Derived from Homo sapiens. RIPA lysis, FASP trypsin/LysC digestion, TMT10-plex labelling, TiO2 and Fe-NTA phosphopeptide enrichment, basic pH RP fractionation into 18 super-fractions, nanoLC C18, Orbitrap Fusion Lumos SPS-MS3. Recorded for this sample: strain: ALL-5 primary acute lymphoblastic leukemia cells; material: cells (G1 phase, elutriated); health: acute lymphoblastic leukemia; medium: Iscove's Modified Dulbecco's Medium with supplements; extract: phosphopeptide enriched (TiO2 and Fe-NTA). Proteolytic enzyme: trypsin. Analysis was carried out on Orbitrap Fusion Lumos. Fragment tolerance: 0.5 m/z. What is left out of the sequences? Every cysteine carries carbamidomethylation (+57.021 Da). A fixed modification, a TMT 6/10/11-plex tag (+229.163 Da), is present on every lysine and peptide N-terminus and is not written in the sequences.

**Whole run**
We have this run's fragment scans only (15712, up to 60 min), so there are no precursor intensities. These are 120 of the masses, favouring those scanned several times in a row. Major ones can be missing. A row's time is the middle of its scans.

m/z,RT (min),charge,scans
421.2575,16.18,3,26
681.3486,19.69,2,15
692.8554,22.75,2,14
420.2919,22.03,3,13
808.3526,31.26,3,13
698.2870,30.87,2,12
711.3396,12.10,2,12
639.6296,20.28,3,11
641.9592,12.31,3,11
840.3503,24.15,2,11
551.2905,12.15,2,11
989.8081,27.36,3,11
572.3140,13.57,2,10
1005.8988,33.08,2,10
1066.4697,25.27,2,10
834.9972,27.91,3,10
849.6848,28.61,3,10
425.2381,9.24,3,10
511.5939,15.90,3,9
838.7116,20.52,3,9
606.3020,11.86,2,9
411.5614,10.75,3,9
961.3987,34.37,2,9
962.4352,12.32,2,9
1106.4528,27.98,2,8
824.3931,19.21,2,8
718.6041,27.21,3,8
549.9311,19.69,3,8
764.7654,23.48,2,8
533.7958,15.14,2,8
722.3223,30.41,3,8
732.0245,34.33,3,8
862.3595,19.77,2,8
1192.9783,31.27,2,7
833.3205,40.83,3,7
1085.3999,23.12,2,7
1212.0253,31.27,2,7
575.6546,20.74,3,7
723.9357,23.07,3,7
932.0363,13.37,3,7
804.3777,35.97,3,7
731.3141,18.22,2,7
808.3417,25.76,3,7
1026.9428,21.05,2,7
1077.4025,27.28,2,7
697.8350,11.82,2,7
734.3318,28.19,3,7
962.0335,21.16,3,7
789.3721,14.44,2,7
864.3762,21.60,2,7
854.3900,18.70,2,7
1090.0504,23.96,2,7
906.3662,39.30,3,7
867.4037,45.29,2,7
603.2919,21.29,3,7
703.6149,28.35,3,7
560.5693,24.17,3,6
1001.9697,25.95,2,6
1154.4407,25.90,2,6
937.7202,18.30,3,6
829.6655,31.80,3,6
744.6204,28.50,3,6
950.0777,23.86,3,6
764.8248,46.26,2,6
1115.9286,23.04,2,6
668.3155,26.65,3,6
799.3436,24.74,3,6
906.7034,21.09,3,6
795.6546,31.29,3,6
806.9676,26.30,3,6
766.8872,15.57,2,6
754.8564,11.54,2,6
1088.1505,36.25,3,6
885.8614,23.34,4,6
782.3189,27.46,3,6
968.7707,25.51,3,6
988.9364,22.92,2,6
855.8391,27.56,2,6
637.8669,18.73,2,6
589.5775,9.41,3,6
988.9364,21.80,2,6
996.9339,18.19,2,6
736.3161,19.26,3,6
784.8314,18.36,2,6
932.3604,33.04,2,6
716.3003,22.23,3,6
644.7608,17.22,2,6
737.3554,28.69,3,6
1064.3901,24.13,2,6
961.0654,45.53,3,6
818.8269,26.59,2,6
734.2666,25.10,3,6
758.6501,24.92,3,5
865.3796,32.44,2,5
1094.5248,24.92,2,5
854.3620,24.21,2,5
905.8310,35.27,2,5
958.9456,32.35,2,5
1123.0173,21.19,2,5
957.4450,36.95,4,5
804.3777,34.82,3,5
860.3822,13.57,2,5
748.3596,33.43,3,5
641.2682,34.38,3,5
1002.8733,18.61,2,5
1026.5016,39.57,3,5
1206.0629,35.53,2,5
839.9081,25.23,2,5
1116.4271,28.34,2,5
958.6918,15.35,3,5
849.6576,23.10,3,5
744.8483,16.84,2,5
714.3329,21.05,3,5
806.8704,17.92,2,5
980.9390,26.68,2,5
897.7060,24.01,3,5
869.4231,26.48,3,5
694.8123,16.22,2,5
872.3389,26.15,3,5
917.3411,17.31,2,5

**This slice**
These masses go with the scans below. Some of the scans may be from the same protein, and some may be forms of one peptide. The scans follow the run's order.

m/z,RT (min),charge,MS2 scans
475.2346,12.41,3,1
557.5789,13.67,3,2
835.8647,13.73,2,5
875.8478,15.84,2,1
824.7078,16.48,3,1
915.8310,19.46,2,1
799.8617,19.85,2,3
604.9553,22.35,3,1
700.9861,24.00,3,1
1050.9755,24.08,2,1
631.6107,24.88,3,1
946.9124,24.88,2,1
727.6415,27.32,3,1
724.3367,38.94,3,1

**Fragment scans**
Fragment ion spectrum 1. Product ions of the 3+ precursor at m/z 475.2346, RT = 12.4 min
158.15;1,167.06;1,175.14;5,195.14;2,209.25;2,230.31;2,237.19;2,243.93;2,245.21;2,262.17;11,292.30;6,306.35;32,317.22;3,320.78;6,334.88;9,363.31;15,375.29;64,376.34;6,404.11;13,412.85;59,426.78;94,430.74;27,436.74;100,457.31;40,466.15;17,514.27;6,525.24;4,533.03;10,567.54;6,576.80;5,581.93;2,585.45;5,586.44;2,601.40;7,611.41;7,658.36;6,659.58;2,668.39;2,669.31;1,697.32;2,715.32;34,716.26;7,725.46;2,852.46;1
Ions assigned:
426.78	b8-H3PO4++
375.29	y3
457.31	b3-H3PO4
715.32	b7-H3PO4
306.35	y5++
363.31	y7++
262.17	y2
533.03	b10-H3PO4++
334.88	y6++
601.40	b5-H3PO4
611.41	y5
716.26	b7-H3PO4 isotope
658.36	b6-H3PO4
376.34	y3 isotope
514.27	b4-H3PO4
576.80	b11-H3PO4++
175.14	y1
525.24	b9++
581.93	b10++
725.46	y7
668.39	y6
852.46	b8-H3PO4
669.31	y6 isotope
Match: TGS[Phospho]GSGGHVLSR (55%); else TGSGS[Phospho]GGHVLSR (25%); else T[Phospho]GSGSGGHVLSR (20%)
Localization is not certain.
Protein: Uncharacterized protein KIAA1614 (KIAA1614, Q5VZ46)

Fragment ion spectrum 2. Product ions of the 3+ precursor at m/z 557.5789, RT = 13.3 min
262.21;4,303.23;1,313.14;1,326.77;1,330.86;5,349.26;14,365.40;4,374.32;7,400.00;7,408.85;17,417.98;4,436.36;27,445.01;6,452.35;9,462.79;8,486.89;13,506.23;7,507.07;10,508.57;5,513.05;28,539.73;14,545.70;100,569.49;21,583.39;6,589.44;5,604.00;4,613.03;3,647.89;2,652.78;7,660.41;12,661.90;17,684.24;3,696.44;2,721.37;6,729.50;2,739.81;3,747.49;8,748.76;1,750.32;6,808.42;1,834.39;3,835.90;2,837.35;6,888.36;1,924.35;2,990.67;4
Ions assigned:
436.36	y4
569.49	b10-H3PO4++
661.90	b11++
408.85	b7-H2O++
349.26	y3
660.41	b5
452.35	b8-H2O++
462.79	y8++
747.49	b6
506.23	y9++
583.39	y5
750.32	y6
837.35	y7
589.44	b4
417.98	b7++
262.21	y2
990.67	b9-H3PO4
613.03	b11-H3PO4++
834.39	b7
696.44	b12-H2O++
729.50	b6-H2O
924.35	y8
Match: QSSGASSSS[Phospho]FSSSR (55%); else QSSGASSS[Phospho]SFSSSR (30%); else QSSGASSSSFS[Phospho]SSR (5%)
Localization is not certain.
Protein: ATP-dependent RNA helicase DDX3X (DDX3X, O00571)

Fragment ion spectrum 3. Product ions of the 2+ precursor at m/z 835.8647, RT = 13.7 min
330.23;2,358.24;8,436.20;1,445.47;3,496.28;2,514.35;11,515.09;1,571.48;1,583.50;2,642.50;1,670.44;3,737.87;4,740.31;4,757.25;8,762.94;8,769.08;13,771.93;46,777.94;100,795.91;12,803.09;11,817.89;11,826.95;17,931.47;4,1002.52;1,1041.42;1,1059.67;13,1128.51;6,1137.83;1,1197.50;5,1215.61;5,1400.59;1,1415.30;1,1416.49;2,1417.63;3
Ions assigned:
826.95	precursor-H2O++
1059.67	y11
514.35	b3-H3PO4
358.24	b1
757.25	y7
1128.51	y12-H3PO4
1215.61	y13-H3PO4
931.47	y9
445.47	b2
670.44	y6
330.23	a1
642.50	b5-H3PO4
571.48	b4-H3PO4
436.20	y4
Match: QSS[Phospho]GASSSSFSSSR (95%); else QS[Phospho]SGASSSSFSSSR (5%)
Localization is not certain.
Protein: ATP-dependent RNA helicase DDX3X (DDX3X, O00571)

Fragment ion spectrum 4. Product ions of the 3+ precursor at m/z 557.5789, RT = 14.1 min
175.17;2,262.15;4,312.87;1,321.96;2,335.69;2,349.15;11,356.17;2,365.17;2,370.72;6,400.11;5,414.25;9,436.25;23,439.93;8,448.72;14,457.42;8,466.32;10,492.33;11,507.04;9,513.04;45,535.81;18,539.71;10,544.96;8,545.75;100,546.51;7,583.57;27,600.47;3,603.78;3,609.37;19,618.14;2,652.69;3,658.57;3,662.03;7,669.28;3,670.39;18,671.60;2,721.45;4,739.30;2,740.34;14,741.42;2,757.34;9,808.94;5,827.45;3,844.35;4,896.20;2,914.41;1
Same neutral mass as scan 3, in a different charge state and at about the same time. A modification may sit on another residue here, which would move the fragments between the two sites. The peaks in common include scan 3's y4, y6 and y7.
Ions assigned:
436.25	y4
609.37	b10-H2O++
535.81	b9-H2O++
670.39	y6
740.34	b5
448.72	b7-H2O++
492.33	b8-H2O++
349.15	y3
466.32	y9++
757.34	y7
544.96	b9++
457.42	y9-H2O++
662.03	b11++
844.35	y8
262.15	y2
669.28	b4
827.45	b6
365.17	b6-H3PO4++
741.42	b5 isotope
175.17	y1
914.41	b7
Match: QS[Phospho]SGASSSSFSSSR (55%); else QSS[Phospho]GASSSSFSSSR (45%)
Localization is not certain.
Protein: ATP-dependent RNA helicase DDX3X (DDX3X, O00571)

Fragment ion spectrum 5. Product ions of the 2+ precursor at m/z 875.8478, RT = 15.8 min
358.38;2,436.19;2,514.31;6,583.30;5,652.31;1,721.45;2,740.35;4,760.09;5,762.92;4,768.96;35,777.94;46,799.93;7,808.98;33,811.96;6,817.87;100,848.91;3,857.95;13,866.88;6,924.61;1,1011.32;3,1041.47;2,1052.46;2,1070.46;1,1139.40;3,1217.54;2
Ions assigned:
514.31	b3-H3PO4
866.88	precursor-H2O++
583.30	y5
740.35	b5
1139.40	y11
1011.32	y9
1217.54	b10-H3PO4
436.19	y4
1041.47	y11-H3PO4
1070.46	b9-H3PO4
Match: QSS[Phospho]GASSSS[Phospho]FSSSR (35%); else QS[Phospho]SGASSSS[Phospho]FSSSR (25%); else QSS[Phospho]GASS[Phospho]SSFSSSR (5%); else QSS[Phospho]GASSS[Phospho]SFSSSR (5%); else another sequence or form (30%)
Localization is not certain.
Protein: ATP-dependent RNA helicase DDX3X (DDX3X, O00571), if the peptide is right

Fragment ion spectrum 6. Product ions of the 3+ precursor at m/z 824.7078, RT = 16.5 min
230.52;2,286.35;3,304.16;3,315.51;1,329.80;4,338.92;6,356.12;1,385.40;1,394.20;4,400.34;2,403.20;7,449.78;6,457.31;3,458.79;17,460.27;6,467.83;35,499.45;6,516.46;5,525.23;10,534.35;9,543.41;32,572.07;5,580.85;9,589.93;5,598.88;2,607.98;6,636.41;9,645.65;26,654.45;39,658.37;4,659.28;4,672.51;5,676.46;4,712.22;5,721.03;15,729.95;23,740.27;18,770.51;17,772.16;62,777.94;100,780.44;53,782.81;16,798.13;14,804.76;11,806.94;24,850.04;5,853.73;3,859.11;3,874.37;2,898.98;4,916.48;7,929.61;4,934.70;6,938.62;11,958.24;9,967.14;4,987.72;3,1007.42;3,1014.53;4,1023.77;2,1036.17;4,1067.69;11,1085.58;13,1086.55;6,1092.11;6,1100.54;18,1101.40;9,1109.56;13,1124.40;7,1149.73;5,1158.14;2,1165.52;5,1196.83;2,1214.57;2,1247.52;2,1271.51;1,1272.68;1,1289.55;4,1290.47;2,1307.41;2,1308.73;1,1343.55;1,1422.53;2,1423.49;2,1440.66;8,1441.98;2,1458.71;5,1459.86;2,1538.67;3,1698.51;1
Ions assigned:
654.45	y10++
467.83	y7++
645.65	y10-H2O++ or y10-NH3++
1100.54	b17-H3PO4++
721.03	b11-H3PO4++
1067.69	b8-H3PO4
804.76	y13++
938.62	y16-H3PO4++ or y15++
525.23	y8++
534.35	b8-H3PO4++
958.24	b15-H3PO4++
580.85	y9-H2O++
1440.66	b11-H3PO4
916.48	y7-H2O
403.20	y6++
499.45	b2
460.27	y3
1165.52	b8
589.93	y9++
1149.73	b17++
850.04	b13-H3PO4++
1289.55	y10-H2O
676.46	y5
659.28	y5-NH3
1036.17	b16-H3PO4++
658.37	y5-H2O
898.98	b13++
987.72	y16++
304.16	y2
1538.67	b11
598.88	b9-H3PO4++
1290.47	y10-H2O isotope
1422.53	y11
Match: LRPS[Phospho]TSVDEEDEESERER (55%); else LRPST[Phospho]SVDEEDEESERER (25%); else LRPSTS[Phospho]VDEEDEESERER (15%)
Localization is not certain.
Protein: Histone-lysine N-methyltransferase SETD1B (SETD1B, Q9UPS6)

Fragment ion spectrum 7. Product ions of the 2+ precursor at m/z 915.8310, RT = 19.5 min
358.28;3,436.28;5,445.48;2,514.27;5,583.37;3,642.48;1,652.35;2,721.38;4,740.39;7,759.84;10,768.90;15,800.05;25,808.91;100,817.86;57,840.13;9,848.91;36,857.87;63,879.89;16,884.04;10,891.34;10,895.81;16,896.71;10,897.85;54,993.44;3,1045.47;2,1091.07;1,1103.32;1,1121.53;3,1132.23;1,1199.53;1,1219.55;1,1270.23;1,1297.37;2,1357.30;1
Ions assigned:
740.39	b5
436.28	y4
514.27	b3-H3PO4
358.28	b1
993.44	y9-H3PO4
583.37	y5
1121.53	y11-H3PO4
1297.37	b10-H3PO4
642.48	b5-H3PO4
Match: QSS[Phospho]GASS[Phospho]SS[Phospho]FSSSR (20%); else QSS[Phospho]GAS[Phospho]SSS[Phospho]FSSSR (15%); else QSS[Phospho]GAS[Phospho]SS[Phospho]SFSSSR (10%); else QSS[Phospho]GASS[Phospho]S[Phospho]SFSSSR (10%); else another sequence or form (45%)
Localization is not certain.
Protein: ATP-dependent RNA helicase DDX3X (DDX3X, O00571), if the peptide is right

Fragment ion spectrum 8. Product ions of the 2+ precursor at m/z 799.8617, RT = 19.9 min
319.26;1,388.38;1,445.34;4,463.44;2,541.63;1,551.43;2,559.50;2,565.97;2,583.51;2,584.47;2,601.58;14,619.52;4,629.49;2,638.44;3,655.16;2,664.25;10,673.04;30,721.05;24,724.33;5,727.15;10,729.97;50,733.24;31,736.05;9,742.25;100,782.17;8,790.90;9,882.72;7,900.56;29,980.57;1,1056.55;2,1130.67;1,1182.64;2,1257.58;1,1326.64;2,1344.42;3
Ions assigned:
900.56	b6
664.25	b11-H3PO4++
790.90	precursor-H2O++
445.34	y5-H3PO4
1182.64	b9-H2O
629.49	b10++
1056.55	b7
1326.64	b11-H3PO4
1257.58	b10
Match: SSFFSDRGSGS[Phospho]R (45%); else SSFFSDRGS[Phospho]GSR (35%); else SSFFS[Phospho]DRGSGSR (10%)
Localization is not certain.
Protein: ATP-dependent RNA helicase DDX3X (DDX3X, O00571)

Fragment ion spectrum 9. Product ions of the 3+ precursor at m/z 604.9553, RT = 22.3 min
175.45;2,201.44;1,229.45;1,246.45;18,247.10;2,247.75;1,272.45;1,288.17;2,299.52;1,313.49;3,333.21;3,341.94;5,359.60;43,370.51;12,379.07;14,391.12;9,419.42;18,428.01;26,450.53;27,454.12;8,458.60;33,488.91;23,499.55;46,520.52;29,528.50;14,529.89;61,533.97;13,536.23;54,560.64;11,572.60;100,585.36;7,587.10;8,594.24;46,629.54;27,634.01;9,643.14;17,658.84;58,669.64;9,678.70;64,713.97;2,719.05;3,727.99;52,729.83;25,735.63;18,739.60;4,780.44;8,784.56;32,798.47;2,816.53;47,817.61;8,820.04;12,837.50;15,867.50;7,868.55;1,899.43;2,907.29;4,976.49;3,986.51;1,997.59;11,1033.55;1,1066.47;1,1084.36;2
Ions assigned:
572.60	precursor-H3PO4+++
658.84	y6
727.99	b12++
816.53	y8
499.55	b7++
594.24	b10-H3PO4++ or y12++
359.60	y3
458.60	y4
784.56	b13++
450.53	b7-H3PO4++
729.83	y7
488.91	y9++
419.42	b6++
735.63	b13-H3PO4++
246.45	y2
643.14	b10++
837.50	b6
528.50	b3-H3PO4
533.97	b8-H2O++
820.04	b14++
997.59	b7
634.01	b10-H2O++
391.12	b5++
780.44	b5
817.61	y8 isotope
341.94	b5-H3PO4++
739.60	b6-H3PO4
719.05	b12-H2O++
313.49	b4-H3PO4++
Match: TQS[Phospho]PGGCSAEAVLAR (85%); else T[Phospho]QSPGGCSAEAVLAR (15%)
Localization is not certain.
Protein: Protein HEXIM2 (HEXIM2, Q96MH2)

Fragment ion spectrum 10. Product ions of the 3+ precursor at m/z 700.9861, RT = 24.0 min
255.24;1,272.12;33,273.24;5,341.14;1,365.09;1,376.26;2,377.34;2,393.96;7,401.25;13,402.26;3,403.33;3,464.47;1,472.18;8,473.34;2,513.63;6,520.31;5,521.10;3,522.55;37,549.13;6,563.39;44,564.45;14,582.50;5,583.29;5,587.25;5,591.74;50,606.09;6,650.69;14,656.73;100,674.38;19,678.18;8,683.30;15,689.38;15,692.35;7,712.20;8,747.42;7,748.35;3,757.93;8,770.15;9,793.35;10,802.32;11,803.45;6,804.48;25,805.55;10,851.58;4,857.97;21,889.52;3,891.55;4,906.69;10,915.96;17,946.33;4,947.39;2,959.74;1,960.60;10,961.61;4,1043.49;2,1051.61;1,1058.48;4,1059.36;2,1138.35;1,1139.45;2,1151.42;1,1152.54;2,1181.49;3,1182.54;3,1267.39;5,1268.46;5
Ions assigned:
563.39	b3
522.55	y10++
272.12	y2
804.48	b6
674.38	y6
650.69	b11++
564.45	b3 isotope
401.25	y3
802.32	y7
906.69	b16-H2O++
805.55	b6 isotope
960.60	b8-H3PO4
770.15	y15++
757.93	b13++
472.18	y4
747.42	b5
803.45	y7 isotope
587.25	y5
891.55	b7
1058.48	b8
946.33	y9
961.61	b8-H3PO4 isotope
889.52	y8
402.26	y3 isotope
748.35	b5 isotope
947.39	y9 isotope
1059.36	b8 isotope
473.34	y4 isotope
1043.49	y10
Match: FSVPSGSS[Phospho]PGSQSDAEPR (95%)
Protein: Centrosomal protein of 192 kDa (CEP192, Q8TEP8)

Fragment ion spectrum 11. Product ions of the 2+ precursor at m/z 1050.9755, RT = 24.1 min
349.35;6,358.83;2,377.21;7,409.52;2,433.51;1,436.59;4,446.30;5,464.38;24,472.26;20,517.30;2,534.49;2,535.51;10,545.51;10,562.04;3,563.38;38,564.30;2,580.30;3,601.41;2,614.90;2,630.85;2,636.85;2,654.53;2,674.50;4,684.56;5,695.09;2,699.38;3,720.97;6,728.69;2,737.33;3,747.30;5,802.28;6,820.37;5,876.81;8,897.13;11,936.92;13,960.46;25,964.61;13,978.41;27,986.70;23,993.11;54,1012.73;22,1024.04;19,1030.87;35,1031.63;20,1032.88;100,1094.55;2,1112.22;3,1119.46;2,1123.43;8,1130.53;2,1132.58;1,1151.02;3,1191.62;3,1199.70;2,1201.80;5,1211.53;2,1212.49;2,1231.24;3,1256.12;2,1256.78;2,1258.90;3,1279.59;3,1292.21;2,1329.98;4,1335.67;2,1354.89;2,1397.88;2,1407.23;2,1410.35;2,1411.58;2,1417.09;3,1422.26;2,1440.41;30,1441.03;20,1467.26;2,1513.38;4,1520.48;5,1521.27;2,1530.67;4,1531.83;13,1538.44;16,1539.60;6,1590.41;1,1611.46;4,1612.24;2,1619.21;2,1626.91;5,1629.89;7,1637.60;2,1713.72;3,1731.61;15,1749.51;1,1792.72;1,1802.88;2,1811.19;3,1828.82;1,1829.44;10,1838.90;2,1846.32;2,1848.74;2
The same neutral mass as scan 10, in a different charge state and at about the same time. A modification may sit on another residue here, which would move the fragments between the two sites. The peaks in common include that scan's b3, b5, y4 and y7.
Ions assigned:
563.38	b3
1440.41	y15-H3PO4
978.41	b8
960.46	b8-H2O
464.38	b2
472.26	y4
1538.44	y15
1731.61	b16-H3PO4
1531.83	b14-H3PO4
545.51	b3-H2O
535.51	a3
1123.43	y10
377.21	b1
802.28	y7
349.35	a1
1520.48	y15-H2O
1201.80	b11-H3PO4
747.30	b5
446.30	b2-H2O
1626.91	y17-H3PO4
1279.59	y12-H2O
1199.70	y12-H3PO4
564.30	b3 isotope
1828.82	b17-H3PO4
1132.58	b10
Match: FSVPSGSSPGS[Phospho]QSDAEPR (95%)
Protein: Centrosomal protein of 192 kDa (CEP192, Q8TEP8)

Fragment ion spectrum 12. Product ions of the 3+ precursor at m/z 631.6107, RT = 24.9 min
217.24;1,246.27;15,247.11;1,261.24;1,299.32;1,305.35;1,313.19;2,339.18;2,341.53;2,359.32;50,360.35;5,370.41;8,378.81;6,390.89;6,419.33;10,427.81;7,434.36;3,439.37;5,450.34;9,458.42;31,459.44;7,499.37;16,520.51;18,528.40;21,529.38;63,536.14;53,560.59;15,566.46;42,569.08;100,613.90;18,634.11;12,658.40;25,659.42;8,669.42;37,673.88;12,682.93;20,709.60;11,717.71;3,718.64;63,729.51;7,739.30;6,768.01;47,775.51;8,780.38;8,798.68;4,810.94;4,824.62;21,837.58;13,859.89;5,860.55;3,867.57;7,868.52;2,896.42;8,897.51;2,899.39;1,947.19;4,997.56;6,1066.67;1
Relative to scan 9, the neutral mass is about 79.97 Da heavier. Recurring here: scan 9's b6++, b7, b7++, y2, y3, y4, y6 and y7. Shifted by that mass, divided by the ion's charge: scan 9's b10++ to 682.93, b12++ to 768.01, b13++ to 824.62, b14++ to 859.89, y8 to 896.42.
Ions assigned:
529.38	y5
718.64	b11++
359.32	y3
768.01	b12++
669.42	b11-H3PO4++
458.42	y4
658.40	y6
824.62	b13++
528.40	b3-H3PO4
682.93	b10++
499.37	b7++
246.27	y2
837.58	b6
673.88	b10-H2O++
634.11	b10-H3PO4++ or y12++
709.60	b11-H2O++ or y13-NH3++
419.33	b6++
450.34	b7-H3PO4++
775.51	b13-H3PO4++
896.42	y8
659.42	y6 isotope
780.38	b5
729.51	y7
997.56	b7
360.35	y3 isotope
859.89	b14++
810.94	b14-H3PO4++
897.51	y8 isotope
Match: TQS[Phospho]PGGCS[Phospho]AEAVLAR (95%)
Protein: Protein HEXIM2 (HEXIM2, Q96MH2)

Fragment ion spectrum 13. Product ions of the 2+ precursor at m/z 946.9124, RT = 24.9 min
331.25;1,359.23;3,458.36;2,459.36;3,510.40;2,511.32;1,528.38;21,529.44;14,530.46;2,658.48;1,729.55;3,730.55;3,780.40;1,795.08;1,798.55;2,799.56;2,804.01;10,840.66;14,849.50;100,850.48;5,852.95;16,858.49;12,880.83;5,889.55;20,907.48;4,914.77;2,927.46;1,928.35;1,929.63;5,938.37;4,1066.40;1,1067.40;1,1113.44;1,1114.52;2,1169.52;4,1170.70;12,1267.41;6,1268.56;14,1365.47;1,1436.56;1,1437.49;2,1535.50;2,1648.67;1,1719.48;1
Same neutral mass as scan 12, in a different charge state and at about the same time. The peaks in common include that scan's y3, y4, y6 and y7.
Ions assigned:
528.38	b3-H3PO4
1170.70	y11
1267.41	y12
1169.52	y12-H3PO4
729.55	y7
359.23	y3
459.36	b2
798.55	y8-H3PO4
458.36	y4
658.48	y6
1066.40	b8-H3PO4
1436.56	b12-H3PO4
Match: TQS[Phospho]PGGCS[Phospho]AEAVLAR (99%)
Protein: Protein HEXIM2 (HEXIM2, Q96MH2)

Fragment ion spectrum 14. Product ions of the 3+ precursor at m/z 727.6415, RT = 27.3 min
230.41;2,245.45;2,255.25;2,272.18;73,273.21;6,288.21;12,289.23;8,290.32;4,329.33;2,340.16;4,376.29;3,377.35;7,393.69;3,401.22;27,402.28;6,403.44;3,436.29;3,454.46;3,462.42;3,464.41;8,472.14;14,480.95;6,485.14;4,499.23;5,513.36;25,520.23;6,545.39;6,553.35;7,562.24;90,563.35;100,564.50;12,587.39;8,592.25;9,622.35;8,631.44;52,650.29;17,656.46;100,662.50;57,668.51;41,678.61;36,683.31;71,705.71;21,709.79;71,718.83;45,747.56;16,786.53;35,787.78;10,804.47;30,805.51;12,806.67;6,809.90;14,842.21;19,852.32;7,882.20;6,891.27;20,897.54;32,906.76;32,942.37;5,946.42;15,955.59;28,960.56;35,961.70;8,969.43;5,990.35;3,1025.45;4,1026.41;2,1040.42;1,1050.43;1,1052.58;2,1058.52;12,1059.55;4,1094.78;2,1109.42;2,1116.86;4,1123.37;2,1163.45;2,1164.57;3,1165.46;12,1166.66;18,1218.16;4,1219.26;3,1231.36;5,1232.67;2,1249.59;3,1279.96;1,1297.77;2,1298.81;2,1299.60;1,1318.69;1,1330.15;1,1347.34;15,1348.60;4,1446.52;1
Compared with scan 10, this peptide measures about 79.97 Da heavier. The peaks in common include that scan's b5, b6, b8, b11++, y2, y3, y4 and y5. Moved by the same mass, divided by the ion's charge: scan 10's y8 to 969.43, y9 to 1026.41, y10 to 1123.37, y10++ to 562.24, y15++ to 809.90.
Ions assigned:
563.35	b3
562.24	y10++
272.18	y2
786.53	b6-H2O
960.56	b8-H3PO4
906.76	b16-H3PO4++
804.47	b6
955.59	b16++
401.22	y3
513.36	y10-H3PO4++
891.27	b15++
842.21	b15-H3PO4++
650.29	b11++
747.56	b5
946.42	b16-H2O++
472.14	y4
809.90	y15++
564.50	b3 isotope
1058.52	b8
805.51	b6 isotope
961.70	b8-H3PO4 isotope
464.41	b2
587.39	y5
377.35	b1
553.35	y10-H2O++
545.39	b3-H2O
402.28	y3 isotope
969.43	y8
1059.55	b8 isotope
1025.45	y10-H3PO4
1026.41	y9
1123.37	y10
1299.60	b11
Match: FSVPSGSS[Phospho]PGSQS[Phospho]DAEPR (70%); else FSVPSGS[Phospho]SPGSQS[Phospho]DAEPR (25%)
Localization is not certain.
Protein: Centrosomal protein of 192 kDa (CEP192, Q8TEP8)

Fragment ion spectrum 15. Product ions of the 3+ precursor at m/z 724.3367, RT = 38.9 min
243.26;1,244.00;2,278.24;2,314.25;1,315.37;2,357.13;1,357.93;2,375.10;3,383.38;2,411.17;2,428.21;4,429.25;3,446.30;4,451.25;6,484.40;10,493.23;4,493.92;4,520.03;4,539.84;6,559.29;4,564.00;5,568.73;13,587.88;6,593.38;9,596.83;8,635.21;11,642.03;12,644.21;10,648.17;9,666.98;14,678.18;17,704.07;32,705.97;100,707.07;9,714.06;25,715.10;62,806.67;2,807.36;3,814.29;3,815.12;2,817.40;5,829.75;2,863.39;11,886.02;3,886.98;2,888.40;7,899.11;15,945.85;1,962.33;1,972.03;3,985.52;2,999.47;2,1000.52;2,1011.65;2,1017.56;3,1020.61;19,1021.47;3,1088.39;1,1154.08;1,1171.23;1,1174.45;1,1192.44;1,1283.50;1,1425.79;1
Ions assigned:
1020.61	b17++
678.18	b11++
899.11	b15++
568.73	b9-H2O++
642.03	b10++
863.39	b14++
593.38	b10-H3PO4++
888.40	y8
817.40	y7
559.29	y5
446.30	y4
428.21	y4-H2O
1017.56	y9
814.29	b14-H3PO4++
375.10	y3
315.37	a1
985.52	b8-H3PO4
Match: ITVNGDS[Phospho]SAEAEELANEI (65%); else ITVNGDSS[Phospho]AEAEELANEI (25%)
Localization is not certain.
Protein: N-alpha-acetyltransferase 15, NatA auxiliary subunit (NAA15, Q9BXJ9)

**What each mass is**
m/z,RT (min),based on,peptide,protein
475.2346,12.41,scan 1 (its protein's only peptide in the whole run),TGS[Phospho]GSGGHVLSR (site uncertain),KIAA1614 (rests on one peptide)
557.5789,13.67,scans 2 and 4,QSSGASSSS[Phospho]FSSSR (site uncertain),DDX3X
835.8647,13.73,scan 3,QSS[Phospho]GASSSSFSSSR (site uncertain),DDX3X
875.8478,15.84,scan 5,QSS[Phospho]GASSSS[Phospho]FSSSR (only a guess),"DDX3X, if the peptide is right"
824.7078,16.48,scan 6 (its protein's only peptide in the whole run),LRPS[Phospho]TSVDEEDEESERER (site uncertain),SETD1B (rests on one peptide)
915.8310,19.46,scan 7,QSS[Phospho]GASS[Phospho]SS[Phospho]FSSSR (only a guess),"DDX3X, if the peptide is right"
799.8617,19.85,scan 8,SSFFSDRGSGS[Phospho]R (site uncertain),DDX3X
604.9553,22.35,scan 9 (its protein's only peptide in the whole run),TQS[Phospho]PGGCSAEAVLAR (site uncertain),HEXIM2 (rests on one peptide)
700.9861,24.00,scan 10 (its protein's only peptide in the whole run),FSVPSGSS[Phospho]PGSQSDAEPR,CEP192 (rests on one peptide)
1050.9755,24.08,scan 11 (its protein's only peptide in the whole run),FSVPSGSSPGS[Phospho]QSDAEPR,CEP192 (rests on one peptide)
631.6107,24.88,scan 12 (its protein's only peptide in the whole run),TQS[Phospho]PGGCS[Phospho]AEAVLAR,HEXIM2 (rests on one peptide)
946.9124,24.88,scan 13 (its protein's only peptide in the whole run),TQS[Phospho]PGGCS[Phospho]AEAVLAR,HEXIM2 (rests on one peptide)
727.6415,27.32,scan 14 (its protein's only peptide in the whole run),FSVPSGSS[Phospho]PGSQS[Phospho]DAEPR (site uncertain),CEP192 (rests on one peptide)
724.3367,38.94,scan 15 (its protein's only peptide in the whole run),ITVNGDS[Phospho]SAEAEELANEI (site uncertain),NAA15 (rests on one peptide)

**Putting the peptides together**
- Scans 2, 3, 4 and 8: 2 peptides of ATP-dependent RNA helicase DDX3X (DDX3X, O00571). These scans cover residues 82-93 and 604-617 of its 662 residues. Scans 5 and 7 may belong here too.